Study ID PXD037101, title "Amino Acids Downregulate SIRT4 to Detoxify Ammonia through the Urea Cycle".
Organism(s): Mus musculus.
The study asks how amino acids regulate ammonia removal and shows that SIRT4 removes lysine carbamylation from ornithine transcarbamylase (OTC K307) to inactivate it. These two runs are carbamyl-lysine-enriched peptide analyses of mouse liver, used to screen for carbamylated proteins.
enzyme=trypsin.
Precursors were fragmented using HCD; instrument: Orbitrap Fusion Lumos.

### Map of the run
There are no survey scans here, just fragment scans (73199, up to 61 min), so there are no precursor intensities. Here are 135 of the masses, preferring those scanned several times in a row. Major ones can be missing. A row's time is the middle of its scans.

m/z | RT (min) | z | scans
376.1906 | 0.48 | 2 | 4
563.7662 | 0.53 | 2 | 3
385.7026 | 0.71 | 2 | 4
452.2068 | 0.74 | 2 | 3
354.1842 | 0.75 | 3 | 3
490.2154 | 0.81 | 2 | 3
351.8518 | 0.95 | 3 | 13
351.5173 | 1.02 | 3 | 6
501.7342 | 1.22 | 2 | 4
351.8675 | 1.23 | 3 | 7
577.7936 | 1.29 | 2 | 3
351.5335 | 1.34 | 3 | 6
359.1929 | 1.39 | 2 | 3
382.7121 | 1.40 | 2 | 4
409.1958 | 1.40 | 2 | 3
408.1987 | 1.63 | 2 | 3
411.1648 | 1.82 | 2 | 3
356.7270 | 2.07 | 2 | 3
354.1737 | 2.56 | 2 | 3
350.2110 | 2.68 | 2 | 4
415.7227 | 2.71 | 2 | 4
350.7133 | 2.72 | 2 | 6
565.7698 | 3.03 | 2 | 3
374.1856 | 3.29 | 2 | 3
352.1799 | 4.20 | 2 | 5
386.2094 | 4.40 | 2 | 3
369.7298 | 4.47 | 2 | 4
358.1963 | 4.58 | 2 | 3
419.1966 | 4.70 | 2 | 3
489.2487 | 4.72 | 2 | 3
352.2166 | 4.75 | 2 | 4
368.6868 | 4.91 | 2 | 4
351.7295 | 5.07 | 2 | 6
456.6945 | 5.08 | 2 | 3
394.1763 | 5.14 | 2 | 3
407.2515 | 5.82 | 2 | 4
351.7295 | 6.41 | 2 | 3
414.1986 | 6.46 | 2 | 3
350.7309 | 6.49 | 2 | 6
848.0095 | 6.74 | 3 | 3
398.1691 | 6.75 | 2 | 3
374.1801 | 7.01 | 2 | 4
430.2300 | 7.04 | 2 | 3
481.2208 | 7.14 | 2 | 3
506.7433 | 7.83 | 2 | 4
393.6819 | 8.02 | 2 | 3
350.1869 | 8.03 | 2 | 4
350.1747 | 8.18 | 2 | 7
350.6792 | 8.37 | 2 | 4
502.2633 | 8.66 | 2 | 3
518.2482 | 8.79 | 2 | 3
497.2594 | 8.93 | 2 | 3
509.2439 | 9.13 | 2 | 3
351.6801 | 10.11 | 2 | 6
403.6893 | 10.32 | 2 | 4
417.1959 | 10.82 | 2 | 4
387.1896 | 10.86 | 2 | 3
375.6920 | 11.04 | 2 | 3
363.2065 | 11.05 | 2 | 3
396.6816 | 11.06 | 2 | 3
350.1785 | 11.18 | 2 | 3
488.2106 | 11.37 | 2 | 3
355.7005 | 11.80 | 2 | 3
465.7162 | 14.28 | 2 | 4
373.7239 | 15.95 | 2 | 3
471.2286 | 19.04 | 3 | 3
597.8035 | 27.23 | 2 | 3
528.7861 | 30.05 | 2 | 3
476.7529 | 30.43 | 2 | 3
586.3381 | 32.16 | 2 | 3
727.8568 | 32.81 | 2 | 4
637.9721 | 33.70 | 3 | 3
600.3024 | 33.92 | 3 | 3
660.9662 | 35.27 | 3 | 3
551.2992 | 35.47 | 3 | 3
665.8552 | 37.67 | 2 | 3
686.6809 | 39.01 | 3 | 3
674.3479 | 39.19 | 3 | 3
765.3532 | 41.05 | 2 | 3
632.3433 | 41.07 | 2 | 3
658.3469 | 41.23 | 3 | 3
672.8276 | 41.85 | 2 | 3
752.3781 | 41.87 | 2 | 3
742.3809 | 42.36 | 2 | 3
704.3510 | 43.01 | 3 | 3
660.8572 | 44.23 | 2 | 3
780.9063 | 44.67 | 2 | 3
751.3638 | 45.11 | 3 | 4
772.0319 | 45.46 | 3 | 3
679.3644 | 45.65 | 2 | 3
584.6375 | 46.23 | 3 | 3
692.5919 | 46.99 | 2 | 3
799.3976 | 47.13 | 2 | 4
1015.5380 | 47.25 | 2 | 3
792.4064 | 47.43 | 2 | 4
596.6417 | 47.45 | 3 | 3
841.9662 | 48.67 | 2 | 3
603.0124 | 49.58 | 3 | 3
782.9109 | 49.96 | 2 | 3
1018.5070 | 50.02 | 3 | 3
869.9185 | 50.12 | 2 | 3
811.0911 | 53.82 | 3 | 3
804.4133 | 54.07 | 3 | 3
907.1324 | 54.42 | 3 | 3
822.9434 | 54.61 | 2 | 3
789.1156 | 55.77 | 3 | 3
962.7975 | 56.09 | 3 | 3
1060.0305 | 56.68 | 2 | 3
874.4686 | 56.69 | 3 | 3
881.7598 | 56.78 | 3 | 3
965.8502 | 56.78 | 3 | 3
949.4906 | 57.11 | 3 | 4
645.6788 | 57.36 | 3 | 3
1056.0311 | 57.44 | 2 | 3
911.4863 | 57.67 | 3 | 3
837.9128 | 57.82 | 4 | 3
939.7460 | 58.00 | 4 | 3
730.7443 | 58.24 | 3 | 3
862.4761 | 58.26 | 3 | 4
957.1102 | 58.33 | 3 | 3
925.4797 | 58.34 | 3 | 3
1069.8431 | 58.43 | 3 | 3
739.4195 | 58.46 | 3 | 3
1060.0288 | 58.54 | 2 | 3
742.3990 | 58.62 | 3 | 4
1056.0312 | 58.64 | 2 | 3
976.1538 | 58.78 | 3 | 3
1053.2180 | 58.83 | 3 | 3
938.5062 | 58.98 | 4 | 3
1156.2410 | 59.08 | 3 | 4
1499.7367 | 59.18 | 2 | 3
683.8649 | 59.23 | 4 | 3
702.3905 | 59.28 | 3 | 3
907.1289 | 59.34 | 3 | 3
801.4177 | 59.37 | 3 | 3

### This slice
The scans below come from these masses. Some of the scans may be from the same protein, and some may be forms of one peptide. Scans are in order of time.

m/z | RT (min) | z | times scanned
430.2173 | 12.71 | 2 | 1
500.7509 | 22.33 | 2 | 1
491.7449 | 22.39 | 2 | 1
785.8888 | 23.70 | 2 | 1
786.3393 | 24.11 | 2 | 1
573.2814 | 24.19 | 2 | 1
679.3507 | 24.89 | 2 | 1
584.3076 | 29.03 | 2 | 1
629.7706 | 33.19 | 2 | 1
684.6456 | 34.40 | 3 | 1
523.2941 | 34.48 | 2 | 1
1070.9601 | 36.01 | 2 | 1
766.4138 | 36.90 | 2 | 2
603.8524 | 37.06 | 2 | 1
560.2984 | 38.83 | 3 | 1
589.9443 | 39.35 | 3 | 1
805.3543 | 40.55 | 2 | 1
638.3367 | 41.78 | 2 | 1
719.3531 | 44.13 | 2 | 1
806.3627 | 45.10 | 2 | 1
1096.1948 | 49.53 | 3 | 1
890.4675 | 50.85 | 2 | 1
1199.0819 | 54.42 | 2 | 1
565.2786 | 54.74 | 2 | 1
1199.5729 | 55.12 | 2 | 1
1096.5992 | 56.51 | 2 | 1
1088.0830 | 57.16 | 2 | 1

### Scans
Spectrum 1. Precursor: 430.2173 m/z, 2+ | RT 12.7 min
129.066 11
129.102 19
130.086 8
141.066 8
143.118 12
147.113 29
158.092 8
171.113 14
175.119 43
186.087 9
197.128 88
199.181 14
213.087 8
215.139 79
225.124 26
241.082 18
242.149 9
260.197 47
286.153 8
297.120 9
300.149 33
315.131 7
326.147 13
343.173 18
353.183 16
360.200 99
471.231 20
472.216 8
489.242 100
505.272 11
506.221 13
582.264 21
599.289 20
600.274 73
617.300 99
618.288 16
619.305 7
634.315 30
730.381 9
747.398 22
Explained peaks:
  175.119 y1 +R
  360.200 y3 +GQ
  489.242 y4 +E
  617.300 y5 +Q
  730.381 y6 +L
  158.092 y1-NH3
  286.153 y2-NH3
  343.173 y3-NH3
  471.231 y4-H2O
  472.216 y4-NH3
  599.289 y5-H2O
  600.274 y5-NH3
  300.149 y5-H2O^2+
  225.124 b2-H2O
  353.183 b3-H2O
  215.139 a2
  186.087 internal-GQ
  242.149 internal-LQ
  297.120 internal-QEG-H2O
  315.131 internal-QEG
Peptide candidates:
- ELQEGQR - 99%

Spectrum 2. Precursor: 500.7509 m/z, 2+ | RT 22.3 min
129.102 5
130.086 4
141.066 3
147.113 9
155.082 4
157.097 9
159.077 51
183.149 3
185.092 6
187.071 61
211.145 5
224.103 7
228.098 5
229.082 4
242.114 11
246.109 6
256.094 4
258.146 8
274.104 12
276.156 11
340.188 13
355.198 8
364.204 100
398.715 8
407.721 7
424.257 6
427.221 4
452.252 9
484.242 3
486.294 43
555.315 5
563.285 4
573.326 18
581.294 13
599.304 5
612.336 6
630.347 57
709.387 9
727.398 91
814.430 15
Explained peaks:
  147.113 y1 +K
  276.156 y2 +E
  486.294 y4 +PL
  573.326 y5 +S
  630.347 y6 +G
  727.398 y7 +P
  364.204 y7^2+
  814.430 y8 +S
  407.721 y8^2+
  187.071 b2 +DA
  274.104 b3 +S
  129.102 y1-H2O
  130.086 y1-NH3
  258.146 y2-H2O
  555.315 y5-H2O
  612.336 y6-H2O
  709.387 y7-H2O
  355.198 y7-H2O^2+
  398.715 y8-H2O^2+
  256.094 b3-H2O
  159.077 a2
  246.109 a3
  155.082 internal-PG
  157.097 internal-SP-CO
  183.149 internal-PL-CO
  185.092 internal-SP
  211.145 internal-PL
  224.103 internal-SPG-H2O
  242.114 internal-SPG
  340.188 internal-PLE
  427.221 internal-SPLE
  452.252 internal-PGSPL
  581.294 internal-PGSPLE
Peptide candidates:
- DASPGSPLEK - 99%

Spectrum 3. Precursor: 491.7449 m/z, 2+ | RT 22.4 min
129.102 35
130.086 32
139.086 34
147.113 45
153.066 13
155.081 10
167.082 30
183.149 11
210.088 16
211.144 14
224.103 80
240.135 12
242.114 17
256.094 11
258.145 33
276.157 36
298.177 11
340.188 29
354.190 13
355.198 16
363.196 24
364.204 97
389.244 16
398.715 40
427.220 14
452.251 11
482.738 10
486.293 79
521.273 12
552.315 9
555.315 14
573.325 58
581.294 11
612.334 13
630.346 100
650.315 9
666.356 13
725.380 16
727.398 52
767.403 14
Compared with scan 2, the neutral mass is about 18.01 Da lighter. Shared peaks include that scan's y1, y2, y4, y5, y6, y7 and y7^2+. Shifted by that mass, divided by the ion's charge: that scan's b3 to 256.094, y8^2+ to 398.715.
Explained peaks:
  147.113 y1 +K
  276.157 y2 +E
  389.244 y3 +L
  486.293 y4 +P
  573.325 y5 +S
  630.346 y6 +G
  727.398 y7 +P
  364.204 y7^2+
  398.715 y8^2+ +S[Dehydrated]
  256.094 b3 +DAS[Dehydrated]
  129.102 y1-H2O
  130.086 y1-NH3
  258.145 y2-H2O
  555.315 y5-H2O
  612.334 y6-H2O
  355.198 y7-H2O^2+
  482.738 prec-H2O^2+
  139.086 internal-S[Dehydrated]P-CO
  155.081 internal-PG
  167.082 internal-S[Dehydrated]P
  183.149 internal-PL-CO
  211.144 internal-PL
  224.103 internal-S[Dehydrated]PG
  242.114 internal-PGS
  298.177 internal-SPL
  340.188 internal-PLE
  427.220 internal-SPLE
  452.251 internal-PGSPL
  581.294 internal-PGSPLE
Peptide candidates:
- DAS[Dehydrated]PGSPLEK - 75%
- D[Dehydrated]ASPGSPLEK - 15%

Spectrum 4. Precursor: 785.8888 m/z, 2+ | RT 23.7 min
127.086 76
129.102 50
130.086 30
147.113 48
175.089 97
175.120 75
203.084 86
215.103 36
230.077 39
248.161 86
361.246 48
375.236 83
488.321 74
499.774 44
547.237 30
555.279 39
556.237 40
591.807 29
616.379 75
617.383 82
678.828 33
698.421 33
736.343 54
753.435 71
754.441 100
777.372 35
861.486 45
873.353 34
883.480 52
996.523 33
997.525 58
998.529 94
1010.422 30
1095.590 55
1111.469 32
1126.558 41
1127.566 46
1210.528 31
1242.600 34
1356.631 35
Explained peaks:
  147.113 y1 +K
  248.161 y2 +T
  361.246 y3 +L
  698.421 y6 +HTV
  861.486 y7 +Y
  998.529 y8 +H
  499.774 y8^2+
  1095.590 y9 +P
  591.807 y10^2+ +S
  203.084 b2 +AM
  873.353 b8
  1010.422 b9 +H
  1111.469 b10 +T
  556.237 b10^2+
  1210.528 b11 +V
  129.102 y1-H2O
  130.086 y1-NH3
  547.237 b10-H2O^2+
  175.089 a2
  777.372 prec-NH3^2+
Peptide candidates:
- AMADSPHYHTVLTK - 99%

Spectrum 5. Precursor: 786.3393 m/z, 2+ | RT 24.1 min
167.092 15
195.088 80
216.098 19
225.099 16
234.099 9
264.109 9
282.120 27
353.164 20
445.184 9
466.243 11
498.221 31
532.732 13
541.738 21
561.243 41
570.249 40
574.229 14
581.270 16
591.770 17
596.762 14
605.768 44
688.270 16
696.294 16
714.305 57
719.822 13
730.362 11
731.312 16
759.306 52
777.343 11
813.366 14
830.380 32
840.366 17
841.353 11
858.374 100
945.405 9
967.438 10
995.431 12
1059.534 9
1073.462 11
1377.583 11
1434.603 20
Explained peaks:
  714.305 y7
  813.366 y8 +V
  1377.583 y13
  1434.603 y14 +G
  195.088 b2 +HG
  282.120 b3 +S
  445.184 b4 +Y
  574.229 b5 +E
  688.270 b6 +N
  759.306 b7 +A
  858.374 b8 +V
  995.431 b9 +H
  498.221 b9^2+
  541.738 b10^2+ +S
  570.249 b11^2+ +G
  605.768 b12^2+ +A
  719.822 b14^2+ +LD
  696.294 y7-H2O
  264.109 b3-H2O
  840.366 b8-H2O
  841.353 b8-NH3
  532.732 b10-H2O^2+
  561.243 b11-H2O^2+
  596.762 b12-H2O^2+
  167.092 a2
  731.312 a7
  830.380 a8
  967.438 a9
  777.343 prec-H2O^2+
  216.098 internal-SGA
  225.099 internal-HS
Peptide candidates:
- HGSYENAVHSGALDD - 99%

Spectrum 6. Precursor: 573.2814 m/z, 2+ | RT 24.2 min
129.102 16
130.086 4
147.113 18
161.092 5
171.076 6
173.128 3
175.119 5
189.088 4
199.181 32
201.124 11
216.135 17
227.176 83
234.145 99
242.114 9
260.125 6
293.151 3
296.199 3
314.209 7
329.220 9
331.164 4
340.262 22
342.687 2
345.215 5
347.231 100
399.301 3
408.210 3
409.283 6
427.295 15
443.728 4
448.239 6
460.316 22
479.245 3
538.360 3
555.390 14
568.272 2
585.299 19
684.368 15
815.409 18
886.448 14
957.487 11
Explained peaks:
  175.119 y1 +R
  448.239 y3 +C[Carbamidomethyl]L
  585.299 y4 +H
  684.368 y5 +V
  342.687 y5^2+
  815.409 y6 +M
  408.210 y6^2+
  886.448 y7 +A
  443.728 y7^2+
  957.487 y8 +A
  479.245 y8^2+
  189.088 b2 +TS
  260.125 b3 +A
  331.164 b4 +A
  568.272 y4-NH3
  171.076 b2-H2O
  242.114 b3-H2O
  161.092 a2
Peptide candidates:
- TSAAMVHC[Carbamidomethyl]LR - 99%

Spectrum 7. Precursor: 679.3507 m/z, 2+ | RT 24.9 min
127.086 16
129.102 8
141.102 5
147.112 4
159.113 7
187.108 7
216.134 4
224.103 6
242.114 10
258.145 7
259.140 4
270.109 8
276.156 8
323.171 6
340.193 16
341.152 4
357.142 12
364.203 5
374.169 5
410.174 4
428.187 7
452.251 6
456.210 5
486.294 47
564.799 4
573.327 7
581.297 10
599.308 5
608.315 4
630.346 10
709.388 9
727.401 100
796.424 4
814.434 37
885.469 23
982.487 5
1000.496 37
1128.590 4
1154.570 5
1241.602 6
Explained peaks: no assignments
Peptide candidates: no reliable match

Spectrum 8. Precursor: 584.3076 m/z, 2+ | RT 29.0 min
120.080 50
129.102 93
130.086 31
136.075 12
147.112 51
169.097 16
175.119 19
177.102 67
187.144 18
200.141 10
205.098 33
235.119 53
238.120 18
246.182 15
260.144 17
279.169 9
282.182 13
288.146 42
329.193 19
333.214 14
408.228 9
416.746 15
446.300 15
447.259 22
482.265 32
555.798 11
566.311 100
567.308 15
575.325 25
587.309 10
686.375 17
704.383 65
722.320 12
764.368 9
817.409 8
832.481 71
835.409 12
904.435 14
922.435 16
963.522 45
Explained peaks:
  147.112 y1 +K
  246.182 y2 +V
  333.214 y3 +S
  446.300 y4 +L
  704.383 y6 +EE
  832.481 y7 +K
  416.746 y7^2+
  963.522 y8 +M
  482.265 y8^2+
  555.798 y9^2+ +F
  205.098 b2 +GF
  722.320 b6
  835.409 b7 +L
  922.435 b8 +S
  129.102 y1-H2O
  130.086 y1-NH3
  279.169 y5-H2O^2+
  686.375 y6-H2O
  408.228 y7-NH3^2+
  904.435 b8-H2O
  177.102 a2
  260.144 internal-MK
  120.080 imm. F
Peptide candidates:
- GFMKEELSVK - 99%

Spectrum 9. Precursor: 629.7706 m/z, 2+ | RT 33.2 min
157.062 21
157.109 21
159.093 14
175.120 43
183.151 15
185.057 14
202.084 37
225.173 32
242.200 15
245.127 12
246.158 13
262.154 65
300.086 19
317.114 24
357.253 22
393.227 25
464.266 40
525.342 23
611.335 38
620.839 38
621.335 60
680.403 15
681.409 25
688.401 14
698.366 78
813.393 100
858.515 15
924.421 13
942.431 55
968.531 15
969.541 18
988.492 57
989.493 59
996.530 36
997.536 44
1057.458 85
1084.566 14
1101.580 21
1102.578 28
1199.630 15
Explained peaks:
  175.120 y1 +R
  246.158 y2 +A
  393.227 y3 +F
  464.266 y4 +A
  611.335 y5 +F
  698.366 y6 +S
  813.393 y7 +D
  942.431 y8 +E
  1057.458 y9 +D
  202.084 b2 +SN
  317.114 b3 +D
  157.109 y1-H2O
  924.421 y8-H2O
  185.057 b2-NH3
  300.086 b3-NH3
Peptide candidates:
- SNDEDSFAFAR - 99%

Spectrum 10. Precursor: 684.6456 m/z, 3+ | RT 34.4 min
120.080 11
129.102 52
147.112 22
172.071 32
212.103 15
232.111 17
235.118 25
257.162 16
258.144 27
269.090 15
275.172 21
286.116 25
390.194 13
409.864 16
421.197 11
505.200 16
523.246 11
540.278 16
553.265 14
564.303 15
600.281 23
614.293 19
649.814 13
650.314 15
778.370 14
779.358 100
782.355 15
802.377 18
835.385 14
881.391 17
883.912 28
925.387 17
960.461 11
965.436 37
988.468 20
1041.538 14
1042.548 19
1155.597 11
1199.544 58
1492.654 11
Explained peaks:
  147.112 y1 +K
  275.172 y2 +Q
  390.194 y3 +D
  553.265 y4 +Y
  779.358 y6 +PE
  965.436 y7 +W
  1199.544 y9 +PH
  600.281 y9^2+
  778.370 y13^2+
  835.385 y14^2+ +N
  883.912 y15^2+ +P
  172.071 b2 +NG
  286.116 b3 +N
  129.102 y1-H2O
  257.162 y2-H2O
  258.144 y2-NH3
  269.090 b3-NH3
  212.103 internal-NP
  235.118 internal-PH
  421.197 internal-PHW
Peptide candidates:
- NGNPNGEGLPHWPEYDQK - 99%

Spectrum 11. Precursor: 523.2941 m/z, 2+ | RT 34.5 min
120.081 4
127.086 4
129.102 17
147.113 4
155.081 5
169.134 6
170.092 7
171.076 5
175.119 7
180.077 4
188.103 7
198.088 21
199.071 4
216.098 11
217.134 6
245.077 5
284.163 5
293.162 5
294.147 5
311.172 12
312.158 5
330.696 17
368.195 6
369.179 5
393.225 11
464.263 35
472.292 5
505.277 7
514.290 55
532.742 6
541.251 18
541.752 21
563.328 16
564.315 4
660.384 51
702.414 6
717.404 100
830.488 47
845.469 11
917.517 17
Explained peaks:
  175.119 y1 +R
  393.225 y3 +AF
  464.263 y4 +A
  563.328 y5 +V
  660.384 y6 +P
  330.696 y6^2+
  717.404 y7 +G
  830.488 y8 +I
  917.517 y9 +S
  216.098 b2 +QS
  198.088 b2-H2O
  199.071 b2-NH3
  311.172 b3-H2O
  312.158 b3-NH3
  368.195 b4-H2O
  369.179 b4-NH3
  564.315 b6-H2O
  188.103 a2
  514.290 prec-H2O^2+
  127.086 internal-GP-CO
  155.081 internal-GP
  120.081 imm. F
Peptide candidates:
- QSIGPVAAFR - 99%

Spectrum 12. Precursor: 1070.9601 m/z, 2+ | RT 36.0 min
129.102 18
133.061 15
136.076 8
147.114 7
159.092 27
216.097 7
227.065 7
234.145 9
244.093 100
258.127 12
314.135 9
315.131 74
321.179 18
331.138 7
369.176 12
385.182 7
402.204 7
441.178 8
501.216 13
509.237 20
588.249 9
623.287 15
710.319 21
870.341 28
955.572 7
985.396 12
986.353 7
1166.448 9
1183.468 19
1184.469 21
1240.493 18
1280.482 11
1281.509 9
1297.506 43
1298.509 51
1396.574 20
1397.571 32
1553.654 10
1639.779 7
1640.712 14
Explained peaks:
  147.114 y1 +K
  234.145 y2 +S
  321.179 y3 +S
  509.237 y5 +GM
  623.287 y6 +N
  710.319 y7 +S
  870.341 y8 +C[Carbamidomethyl]
  1183.468 y11 +PTD
  1240.493 y12 +G
  1297.506 y13 +G
  1396.574 y14 +V
  244.093 b2 +DQ
  315.131 b3 +A
  501.216 b4 +W
  588.249 b5 +S
  129.102 y1-H2O
  1166.448 y11-NH3
  1280.482 y13-NH3
  227.065 b2-NH3
  216.097 a2
  258.127 internal-AW
  314.135 internal-PTD
  331.138 internal-WSG
  159.092 imm. W
  1184.469 y11 isotope
  1298.509 y13 isotope
  1397.571 y14 isotope
Peptide candidates:
- DQAWSGVVGGPTDC[Carbamidomethyl]SNGMSSK as its M+1 isotope - 99%

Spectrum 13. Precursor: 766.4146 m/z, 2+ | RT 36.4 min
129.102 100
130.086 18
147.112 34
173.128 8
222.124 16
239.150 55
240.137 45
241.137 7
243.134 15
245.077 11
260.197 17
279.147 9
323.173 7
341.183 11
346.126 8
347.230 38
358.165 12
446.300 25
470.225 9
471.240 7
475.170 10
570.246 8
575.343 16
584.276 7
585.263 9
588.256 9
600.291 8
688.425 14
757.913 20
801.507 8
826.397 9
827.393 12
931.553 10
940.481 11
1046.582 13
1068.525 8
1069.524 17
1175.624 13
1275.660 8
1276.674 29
Explained peaks:
  147.112 y1 +K
  260.197 y2 +L
  347.230 y3 +S
  446.300 y4 +V
  575.343 y5 +E
  688.425 y6 +L
  801.507 y7 +L
  1275.660 y11
  129.102 y1-H2O
  130.086 y1-NH3
  239.150 b2-H2O
  240.137 b2-NH3
  341.183 b3-NH3
  470.225 b4-NH3
  584.276 b5-H2O
  826.397 b7-H2O
  827.393 b7-NH3
  940.481 b8-NH3
  1068.525 b9-H2O
  1069.524 b9-NH3
  757.913 prec-NH3^2+
  243.134 internal-EL
  245.077 internal-ED
  346.126 internal-TED
  475.170 internal-TEDE
  241.137 b2-NH3 isotope
Peptide candidates:
- QKTEDELLEVSLK - 99%

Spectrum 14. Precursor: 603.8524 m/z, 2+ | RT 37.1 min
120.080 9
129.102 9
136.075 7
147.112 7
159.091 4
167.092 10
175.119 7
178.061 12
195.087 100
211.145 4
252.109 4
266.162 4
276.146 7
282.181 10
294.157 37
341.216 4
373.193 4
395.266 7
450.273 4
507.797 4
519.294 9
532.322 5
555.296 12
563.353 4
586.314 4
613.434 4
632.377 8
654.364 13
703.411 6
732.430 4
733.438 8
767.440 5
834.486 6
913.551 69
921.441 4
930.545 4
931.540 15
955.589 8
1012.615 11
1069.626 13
Explained peaks:
  147.112 y1 +K
  519.294 y4 +C[Carbamidomethyl]VL
  632.377 y5 +L
  703.411 y6 +A
  913.551 y8 +PL
  1012.615 y9 +V
  195.087 b2 +GH
  294.157 b3 +V
  129.102 y1-H2O
  276.146 b3-H2O
  373.193 b4-H2O
  167.092 a2
  266.162 a3
  211.145 internal-PL
  282.181 internal-PLA
  395.266 internal-PLAL
  555.296 internal-PLALC[Carbamidomethyl]
  654.364 internal-PLALC[Carbamidomethyl]V
Peptide candidates:
- GHVPLALC[Carbamidomethyl]VLK - 99%

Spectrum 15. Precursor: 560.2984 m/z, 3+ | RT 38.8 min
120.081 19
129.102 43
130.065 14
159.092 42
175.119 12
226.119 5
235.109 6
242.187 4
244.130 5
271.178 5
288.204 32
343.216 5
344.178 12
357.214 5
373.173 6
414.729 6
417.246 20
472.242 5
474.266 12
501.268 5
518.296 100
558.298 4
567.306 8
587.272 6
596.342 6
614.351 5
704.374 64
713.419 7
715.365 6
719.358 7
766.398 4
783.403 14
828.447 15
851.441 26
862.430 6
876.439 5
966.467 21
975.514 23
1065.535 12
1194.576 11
Explained peaks:
  175.119 y1 +R
  288.204 y2 +L
  417.246 y3 +E
  518.296 y4 +T
  704.374 y5 +W
  851.441 y6 +F
  966.467 y7 +D
  1065.535 y8 +V
  1194.576 y9 +E
  719.358 y11^2+ +DK
  783.403 y12^2+ +K
  242.187 b2 +LK
  357.214 b3 +D
  614.351 b5 +KE
  713.419 b6 +V
  828.447 b7 +D
  414.729 b7^2+
  975.514 b8 +F
  271.178 y2-NH3
  501.268 y4-NH3
  344.178 y5-NH3^2+
  596.342 b5-H2O
  244.130 internal-KD
  373.173 internal-DKE
  472.242 internal-DKEV
  120.081 imm. F
  159.092 imm. W
Peptide candidates:
- LKDKEVDFWTELR - 99%

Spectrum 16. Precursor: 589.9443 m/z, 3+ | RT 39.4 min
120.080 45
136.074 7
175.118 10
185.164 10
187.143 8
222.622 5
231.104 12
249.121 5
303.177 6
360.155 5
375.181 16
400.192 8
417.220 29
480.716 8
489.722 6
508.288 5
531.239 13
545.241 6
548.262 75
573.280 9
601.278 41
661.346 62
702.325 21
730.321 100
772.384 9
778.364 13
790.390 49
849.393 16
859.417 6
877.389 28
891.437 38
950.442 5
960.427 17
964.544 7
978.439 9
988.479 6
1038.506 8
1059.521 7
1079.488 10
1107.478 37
Explained peaks:
  175.118 y1 +R
  303.177 y2 +Q
  417.220 y3 +N
  548.262 y4 +M
  661.346 y5 +I
  790.390 y6 +E
  891.437 y7 +T
  1038.506 y8 +F
  375.181 b3 +RMS
  601.278 b5 +PE
  730.321 b6 +E
  877.389 b7 +F
  978.439 b8 +T
  489.722 b8^2+
  1107.478 b9 +E
  400.192 y3-NH3
  531.239 y4-NH3
  772.384 y6-H2O
  960.427 b8-H2O
  480.716 b8-H2O^2+
  545.241 b9-H2O^2+
  573.280 a5
  702.325 a6
  849.393 a7
  950.442 a8
  1079.488 a9
  249.121 internal-FT
  120.080 imm. F
Peptide candidates:
- RMSPEEFTEIMNQR - 99%

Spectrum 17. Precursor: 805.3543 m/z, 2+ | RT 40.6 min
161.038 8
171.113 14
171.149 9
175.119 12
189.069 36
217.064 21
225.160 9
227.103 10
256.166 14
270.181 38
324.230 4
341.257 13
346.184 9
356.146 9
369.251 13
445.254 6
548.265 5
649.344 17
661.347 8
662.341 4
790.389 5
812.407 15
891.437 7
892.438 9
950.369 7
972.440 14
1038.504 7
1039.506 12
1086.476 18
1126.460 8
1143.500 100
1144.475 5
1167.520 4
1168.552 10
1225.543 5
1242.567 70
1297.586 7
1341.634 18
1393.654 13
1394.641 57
Against scan 16, the neutral mass is about 158.12 Da lighter. Recurring here: scan 16's y1, y4, y5, y6, y7 and y8. Shifted by that mass: scan 16's b3 to 217.064 (b2 here).
Explained peaks:
  175.119 y1 +R
  548.265 y4 +MNQ
  661.347 y5 +I
  790.389 y6 +E
  891.437 y7 +T
  1038.504 y8 +F
  1393.654 y11 +PEE
  217.064 b2 +M[Oxidation]S[Dehydrated]
  189.069 a2
Peptide candidates:
- M[Oxidation]S[Dehydrated]PEEFTEIMNQR - 80%
- M[Oxidation]SPEE[Dehydrated]FTEIMNQR - 5%

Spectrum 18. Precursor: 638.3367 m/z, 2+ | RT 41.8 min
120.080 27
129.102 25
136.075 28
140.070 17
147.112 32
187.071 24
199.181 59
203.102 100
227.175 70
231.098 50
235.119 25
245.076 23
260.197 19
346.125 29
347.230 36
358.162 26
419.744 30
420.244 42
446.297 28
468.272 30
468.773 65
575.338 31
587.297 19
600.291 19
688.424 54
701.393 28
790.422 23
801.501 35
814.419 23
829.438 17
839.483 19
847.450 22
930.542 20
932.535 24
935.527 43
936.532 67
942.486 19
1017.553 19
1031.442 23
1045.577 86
Against scan 13, this peptide measures about 256.16 Da lighter. Shared peaks include that scan's y1, y2, y3, y4, y5, y6 and y7.
Explained peaks:
  147.112 y1 +K
  260.197 y2 +L
  347.230 y3 +S
  446.297 y4 +V
  575.338 y5 +E
  688.424 y6 +L
  801.501 y7 +L
  930.542 y8 +E
  1045.577 y9 +D
  231.098 b2 +TE
  346.125 b3 +D
  129.102 y1-H2O
  203.102 a2
  358.162 internal-DEL
Peptide candidates:
- TEDELLEVSLK - 99%

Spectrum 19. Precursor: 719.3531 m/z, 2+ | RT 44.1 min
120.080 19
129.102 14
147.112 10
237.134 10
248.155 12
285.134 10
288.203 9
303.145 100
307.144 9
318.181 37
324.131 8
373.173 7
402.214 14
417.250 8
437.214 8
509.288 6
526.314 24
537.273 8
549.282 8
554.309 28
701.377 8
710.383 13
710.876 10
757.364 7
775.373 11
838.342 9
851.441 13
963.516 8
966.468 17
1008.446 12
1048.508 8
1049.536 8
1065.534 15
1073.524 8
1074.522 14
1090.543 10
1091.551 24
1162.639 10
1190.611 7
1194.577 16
Against scan 15, this peptide measures about 241.18 Da lighter. Shared peaks include scan 15's y2, y3, y6, y7, y8 and y9. Shifted by that mass: scan 15's b5 to 373.173 (b3 here).
Explained peaks:
  288.203 y2 +LR
  417.250 y3 +E
  851.441 y6 +FWT
  966.468 y7 +D
  1065.534 y8 +V
  1194.577 y9 +E
  373.173 b3 +DKE
  1048.508 y8-NH3
  285.134 b5-H2O^2+
  120.080 imm. F
Peptide candidates:
- DKEVDFWTELR - 99%
Likely interfering peptide: DAHLPPGSMAAVGLSWEEC[Carbamidomethyl]K/3 at m/z 719.00, with y1 147.112, y2 307.144, b3 324.131, b4 437.214, b8 775.373, y6 838.342, y8 1008.446

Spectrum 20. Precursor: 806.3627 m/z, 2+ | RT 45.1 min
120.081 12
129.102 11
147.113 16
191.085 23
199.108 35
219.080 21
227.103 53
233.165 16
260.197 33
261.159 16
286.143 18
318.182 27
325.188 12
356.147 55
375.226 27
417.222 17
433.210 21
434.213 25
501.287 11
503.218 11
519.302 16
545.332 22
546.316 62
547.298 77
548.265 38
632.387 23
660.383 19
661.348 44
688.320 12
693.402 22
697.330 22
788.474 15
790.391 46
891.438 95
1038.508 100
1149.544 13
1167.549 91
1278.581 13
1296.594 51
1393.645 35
Against scan 16, this peptide measures about 156.10 Da lighter. Recurring here: scan 16's y3, y4, y5, y6, y7 and y8. Moved by the same mass: that scan's b3 to 219.080 (b2 here).
Explained peaks:
  417.222 y3 +NQR
  548.265 y4 +M
  661.348 y5 +I
  790.391 y6 +E
  891.438 y7 +T
  1038.508 y8 +F
  1167.549 y9 +E
  1296.594 y10 +E
  1393.645 y11 +P
  697.330 y11^2+
  219.080 b2 +MS
  1149.544 y9-H2O
  1278.581 y10-H2O
  688.320 y11-H2O^2+
  191.085 a2
  199.108 internal-PE-CO
  227.103 internal-PE
  356.147 internal-PEE
  503.218 internal-PEEF
  120.081 imm. F
Peptide candidates:
- MSPEEFTEIMNQR - 99%

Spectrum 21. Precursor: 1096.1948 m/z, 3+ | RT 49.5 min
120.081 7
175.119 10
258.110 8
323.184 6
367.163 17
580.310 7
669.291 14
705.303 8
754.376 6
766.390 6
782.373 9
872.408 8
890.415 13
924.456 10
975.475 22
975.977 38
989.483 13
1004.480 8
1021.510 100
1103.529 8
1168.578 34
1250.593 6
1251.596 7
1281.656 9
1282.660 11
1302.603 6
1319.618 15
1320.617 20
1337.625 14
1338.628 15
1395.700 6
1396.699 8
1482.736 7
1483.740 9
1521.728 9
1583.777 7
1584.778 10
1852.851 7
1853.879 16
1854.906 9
Explained peaks:
  175.119 y1 +R
  580.310 y4 +YLE
  766.390 y5 +W
  924.456 y7 +GT
  1021.510 y8 +P
  1168.578 y9 +F
  1281.656 y10 +L
  1395.700 y11 +N
  1482.736 y12 +S
  1583.777 y13 +T
  975.475 y17^2+
  258.110 b2 +EQ
  705.303 b5 +FYH
  890.415 b6 +K[Carbamidomethyl]
  989.483 b7 +V
  1103.529 b8 +N
  1250.593 b9 +F
  1337.625 b10 +S
  1004.480 y8-NH3
  872.408 b6-H2O
  1319.618 b10-H2O
  323.184 internal-HK[Carbamidomethyl]
  367.163 internal-PPGD
  120.081 imm. F
  975.977 y17^2+ isotope
  1251.596 b9 isotope
  1282.660 y10 isotope
  1320.617 b10-H2O isotope
  1338.628 b10 isotope
  1396.699 y11 isotope
  1483.740 y12 isotope
  1584.778 y13 isotope
Peptide candidates:
- EQFYHK[Carbamidomethyl]VNFSPPGDTSNLFPGTWYLER - 85%

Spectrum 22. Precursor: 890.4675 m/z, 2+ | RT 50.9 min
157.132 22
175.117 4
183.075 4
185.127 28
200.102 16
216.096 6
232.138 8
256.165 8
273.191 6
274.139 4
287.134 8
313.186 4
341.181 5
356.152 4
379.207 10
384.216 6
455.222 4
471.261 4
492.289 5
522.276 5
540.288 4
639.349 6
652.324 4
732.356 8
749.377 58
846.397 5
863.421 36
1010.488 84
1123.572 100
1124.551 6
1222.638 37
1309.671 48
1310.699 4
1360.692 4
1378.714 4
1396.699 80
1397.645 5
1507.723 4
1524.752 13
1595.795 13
Explained peaks:
  175.117 y1 +R
  232.138 y2 +G
  379.207 y3 +F
  492.289 y4 +L
  652.324 y5 +C[Carbamidomethyl]
  749.377 y6 +P
  863.421 y7 +N
  1010.488 y8 +F
  1123.572 y9 +I
  1222.638 y10 +V
  1309.671 y11 +S
  1396.699 y12 +S
  1524.752 y13 +Q
  1595.795 y14 +A
  185.127 b2 +AI
  256.165 b3 +A
  471.261 b5 +QS
  732.356 y6-NH3
  846.397 y7-NH3
  1378.714 y12-H2O
  1507.723 y13-NH3
  540.288 b6-H2O
  639.349 b7-H2O
  157.132 a2
  200.102 internal-AQ
  216.096 internal-QS
  274.139 internal-SSV
  287.134 internal-AQS
  313.186 internal-IAQ
Peptide candidates:
- AIAQSSVIFNPC[Carbamidomethyl]LFGR - 99%

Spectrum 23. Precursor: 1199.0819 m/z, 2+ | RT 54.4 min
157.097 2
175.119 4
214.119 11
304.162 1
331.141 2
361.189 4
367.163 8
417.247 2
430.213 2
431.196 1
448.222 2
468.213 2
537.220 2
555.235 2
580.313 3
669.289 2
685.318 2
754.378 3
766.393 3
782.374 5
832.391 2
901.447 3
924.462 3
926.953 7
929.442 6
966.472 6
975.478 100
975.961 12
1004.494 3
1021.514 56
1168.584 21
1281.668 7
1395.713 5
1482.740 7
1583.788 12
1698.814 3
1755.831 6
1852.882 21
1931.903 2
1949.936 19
Compared with scan 21, the neutral mass is about 889.41 Da lighter. The peaks in common include scan 21's y7, y8, y9, y10, y11, y12, y13 and y17^2+. Moved by the same mass: scan 21's b8 to 214.119 (b2 here), b9 to 361.189 (b3 here), b10 to 448.222 (b4 here).
Explained peaks:
  175.119 y1 +R
  304.162 y2 +E
  417.247 y3 +L
  580.313 y4 +Y
  766.393 y5 +W
  924.462 y7 +GT
  1021.514 y8 +P
  1168.584 y9 +F
  1281.668 y10 +L
  1395.713 y11 +N
  1482.740 y12 +S
  1583.788 y13 +T
  1698.814 y14 +D
  1755.831 y15 +G
  1852.882 y16 +P
  926.953 y16^2+
  1949.936 y17 +P
  975.478 y17^2+
  214.119 b2 +VN
  361.189 b3 +F
  448.222 b4 +S
  1004.494 y8-NH3
  966.472 y17-H2O^2+
  430.213 b4-H2O
  431.196 b4-NH3
  367.163 internal-PPGD
  468.213 internal-PPGDT
Peptide candidates:
- VNFSPPGDTSNLFPGTWYLER - 99%

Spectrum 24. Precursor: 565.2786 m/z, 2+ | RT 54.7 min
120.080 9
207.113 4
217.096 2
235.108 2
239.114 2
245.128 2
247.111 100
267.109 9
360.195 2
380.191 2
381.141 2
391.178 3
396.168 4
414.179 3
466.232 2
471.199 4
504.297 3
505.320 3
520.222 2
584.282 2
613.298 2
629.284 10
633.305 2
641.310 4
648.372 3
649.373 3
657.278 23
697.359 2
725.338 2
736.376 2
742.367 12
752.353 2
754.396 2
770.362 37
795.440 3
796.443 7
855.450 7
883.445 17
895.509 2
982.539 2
Explained peaks:
  247.111 y2 +PM
  360.195 y3 +I
  267.109 b2 +HE
  414.179 b3 +F
  471.199 b4 +G
  657.278 b5 +W
  770.362 b6 +I
  883.445 b7 +I
  396.168 b3-H2O
  752.353 b6-H2O
  239.114 a2
  629.284 a5
  742.367 a6
  855.450 a7
  391.178 internal-FGW
  520.222 internal-EFGW
  120.080 imm. F
Peptide candidates:
- HEFGWIIPM - 99%

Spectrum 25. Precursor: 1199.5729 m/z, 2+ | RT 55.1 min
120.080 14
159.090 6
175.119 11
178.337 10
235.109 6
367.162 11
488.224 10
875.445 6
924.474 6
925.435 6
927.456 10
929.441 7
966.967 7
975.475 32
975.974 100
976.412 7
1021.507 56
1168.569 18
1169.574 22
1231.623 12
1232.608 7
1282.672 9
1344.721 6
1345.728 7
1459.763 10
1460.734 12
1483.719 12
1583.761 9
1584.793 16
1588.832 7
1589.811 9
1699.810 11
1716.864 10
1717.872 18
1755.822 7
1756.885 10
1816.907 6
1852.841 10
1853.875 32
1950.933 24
Compared with scan 23, this peptide measures about 0.98 Da heavier. Recurring here: that scan's y1, y7, y8 and y9. Shifted by that mass, divided by the ion's charge: scan 23's y12 to 1483.719, y13 to 1584.793, y14 to 1699.810, y16 to 1853.875, y16^2+ to 927.456.
Explained peaks:
  175.119 y1 +R
  924.474 y7
  1021.507 y8 +P
  1168.569 y9 +F
  1483.719 y12 +SN[Deamidated]L
  1584.793 y13 +T
  1699.810 y14 +D
  1853.875 y16 +PG
  927.456 y16^2+
  1950.933 y17 +P
  975.974 y17^2+
  966.967 y17-H2O^2+
  235.109 internal-FS
  367.162 internal-PPGD
  120.080 imm. F
  159.090 imm. W
  1169.574 y9 isotope
Peptide candidates:
- VNFSPPGDTSN[Deamidated]LFPGTWYLER - 55%

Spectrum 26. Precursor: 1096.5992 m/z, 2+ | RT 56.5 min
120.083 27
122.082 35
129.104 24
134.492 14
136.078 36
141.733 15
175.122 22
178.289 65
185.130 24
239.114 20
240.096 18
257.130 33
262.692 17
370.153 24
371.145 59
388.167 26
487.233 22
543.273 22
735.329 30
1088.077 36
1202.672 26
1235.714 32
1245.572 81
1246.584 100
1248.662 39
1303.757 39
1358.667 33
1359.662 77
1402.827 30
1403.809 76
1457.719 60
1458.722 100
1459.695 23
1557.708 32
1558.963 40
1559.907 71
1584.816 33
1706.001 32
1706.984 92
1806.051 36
Explained peaks:
  175.122 y1 +R
  1202.672 y11
  1303.757 y12 +T
  1402.827 y13 +V
  1706.001 y16 +FGV
  257.130 b2 +QQ
  388.167 b3 +M
  487.233 b4 +V
  239.114 b2-H2O
  240.096 b2-NH3
  370.153 b3-H2O
  371.145 b3-NH3
  1088.077 prec-NH3^2+
  120.083 imm. F
Peptide candidates:
- QQMVFGVVTAIDLLNFVAAR - 90%

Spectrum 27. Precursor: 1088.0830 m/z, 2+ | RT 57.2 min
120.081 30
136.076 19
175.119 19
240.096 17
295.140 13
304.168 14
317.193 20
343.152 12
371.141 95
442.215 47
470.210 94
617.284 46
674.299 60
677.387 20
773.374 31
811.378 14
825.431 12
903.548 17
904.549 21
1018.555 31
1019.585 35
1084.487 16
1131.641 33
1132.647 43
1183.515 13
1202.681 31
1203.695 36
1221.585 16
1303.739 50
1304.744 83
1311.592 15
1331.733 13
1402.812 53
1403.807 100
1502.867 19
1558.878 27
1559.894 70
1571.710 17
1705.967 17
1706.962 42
Compared with scan 26, this peptide measures about 17.03 Da lighter. Recurring here: that scan's y1, y11, y12, y13 and y16. Moved by the same mass: that scan's b2 to 240.096, b3 to 371.141, b4 to 470.210.
Explained peaks:
  175.119 y1 +R
  317.193 y3 +AA
  903.548 y8
  1018.555 y9 +D
  1131.641 y10 +I
  1202.681 y11 +A
  1303.739 y12 +T
  1402.812 y13 +V
  1558.878 y15 +GV
  1705.967 y16 +F
  240.096 b2 +[Gln->pyro-Glu]-QQ
  371.141 b3 +M
  470.210 b4 +V
  617.284 b5 +F
  674.299 b6 +G
  773.374 b7 +V
  442.215 a4
  304.168 internal-VFG
  120.081 imm. F
  1132.647 y10 isotope
  1203.695 y11 isotope
Peptide candidates:
- [Gln->pyro-Glu]-QQMVFGVVTAIDLLNFVAAR - 99%

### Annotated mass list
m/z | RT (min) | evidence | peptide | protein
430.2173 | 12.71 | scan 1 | ELQEGQR | Cbs
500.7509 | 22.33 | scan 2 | DASPGSPLEK | Hmgcs2
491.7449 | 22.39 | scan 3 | DAS[Dehydrated]PGSPLEK (site uncertain) | Hmgcs2
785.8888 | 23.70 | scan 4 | AMADSPHYHTVLTK | Cbs
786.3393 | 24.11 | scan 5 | HGSYENAVHSGALDD | Tcp1
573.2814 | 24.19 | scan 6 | TSAAMVHC[Carbamidomethyl]LR | Ces1 (or a close relative)
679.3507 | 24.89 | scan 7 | unlabelled | -
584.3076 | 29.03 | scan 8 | GFMKEELSVK | Cbs
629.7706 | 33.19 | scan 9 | SNDEDSFAFAR | Cbs
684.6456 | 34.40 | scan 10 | NGNPNGEGLPHWPEYDQK | Ces1
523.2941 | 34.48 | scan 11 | QSIGPVAAFR | Acss3
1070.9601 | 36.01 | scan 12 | DQAWSGVVGGPTDC[Carbamidomethyl]SNGMSSK as its M+1 isotope | Cbs
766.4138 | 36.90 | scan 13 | QKTEDELLEVSLK | Ces1
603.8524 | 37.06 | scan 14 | GHVPLALC[Carbamidomethyl]VLK | Acss3
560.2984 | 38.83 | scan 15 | LKDKEVDFWTELR | Ces1
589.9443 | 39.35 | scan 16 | RMSPEEFTEIMNQR | Hmgcs2
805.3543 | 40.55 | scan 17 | M[Oxidation]S[Dehydrated]PEEFTEIMNQR (site uncertain) | Hmgcs2
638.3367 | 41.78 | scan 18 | TEDELLEVSLK | Ces1
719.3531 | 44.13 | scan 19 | DKEVDFWTELR | Ces1
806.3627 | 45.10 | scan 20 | MSPEEFTEIMNQR | Hmgcs2
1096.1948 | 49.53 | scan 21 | EQFYHK[Carbamidomethyl]VNFSPPGDTSNLFPGTWYLER | Hmgcs2
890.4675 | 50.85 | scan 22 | AIAQSSVIFNPC[Carbamidomethyl]LFGR | Ces1
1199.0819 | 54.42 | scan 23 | VNFSPPGDTSNLFPGTWYLER | Hmgcs2
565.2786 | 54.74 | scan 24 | HEFGWIIPM | Ces1
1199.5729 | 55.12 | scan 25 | VNFSPPGDTSN[Deamidated]LFPGTWYLER (uncertain) | Hmgcs2, if the peptide is right
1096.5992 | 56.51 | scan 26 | QQMVFGVVTAIDLLNFVAAR | Cbs
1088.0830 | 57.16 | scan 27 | [Gln->pyro-Glu]-QQMVFGVVTAIDLLNFVAAR | Cbs

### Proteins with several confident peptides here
- Scans 1, 4, 8, 9, 12, 26 and 27: 6 peptides of Cystathionine beta-synthase (Cbs, Q91WT9). These scans cover residues 56-69, 323-333, 360-366, 392-401 and 516-556 of its 561 residues.
- Scans 2, 3, 16, 17, 20, 21 and 23: 5 peptides of Hydroxymethylglutaryl-CoA synthase, mitochondrial (Hmgcs2, P54869). These scans cover residues 428-437 and 454-494 of its 508 residues. Scan 25 may belong here too.
- Scans 6, 10, 13, 15, 18, 19, 22 and 24: 8 peptides of Liver carboxylesterase 1 (Ces1, Q8VCC2). These scans cover residues 243-258, 277-299, 352-360, 504-521 and 537-549 of its 565 residues. 1 of the peptides could also come from a close relative.
- Scans 11 and 14: 2 peptides of Acyl-CoA synthetase short-chain family member 3, mitochondrial (Acss3, Q14DH7). These scans cover residues 590-600 and 620-629 of its 682 residues.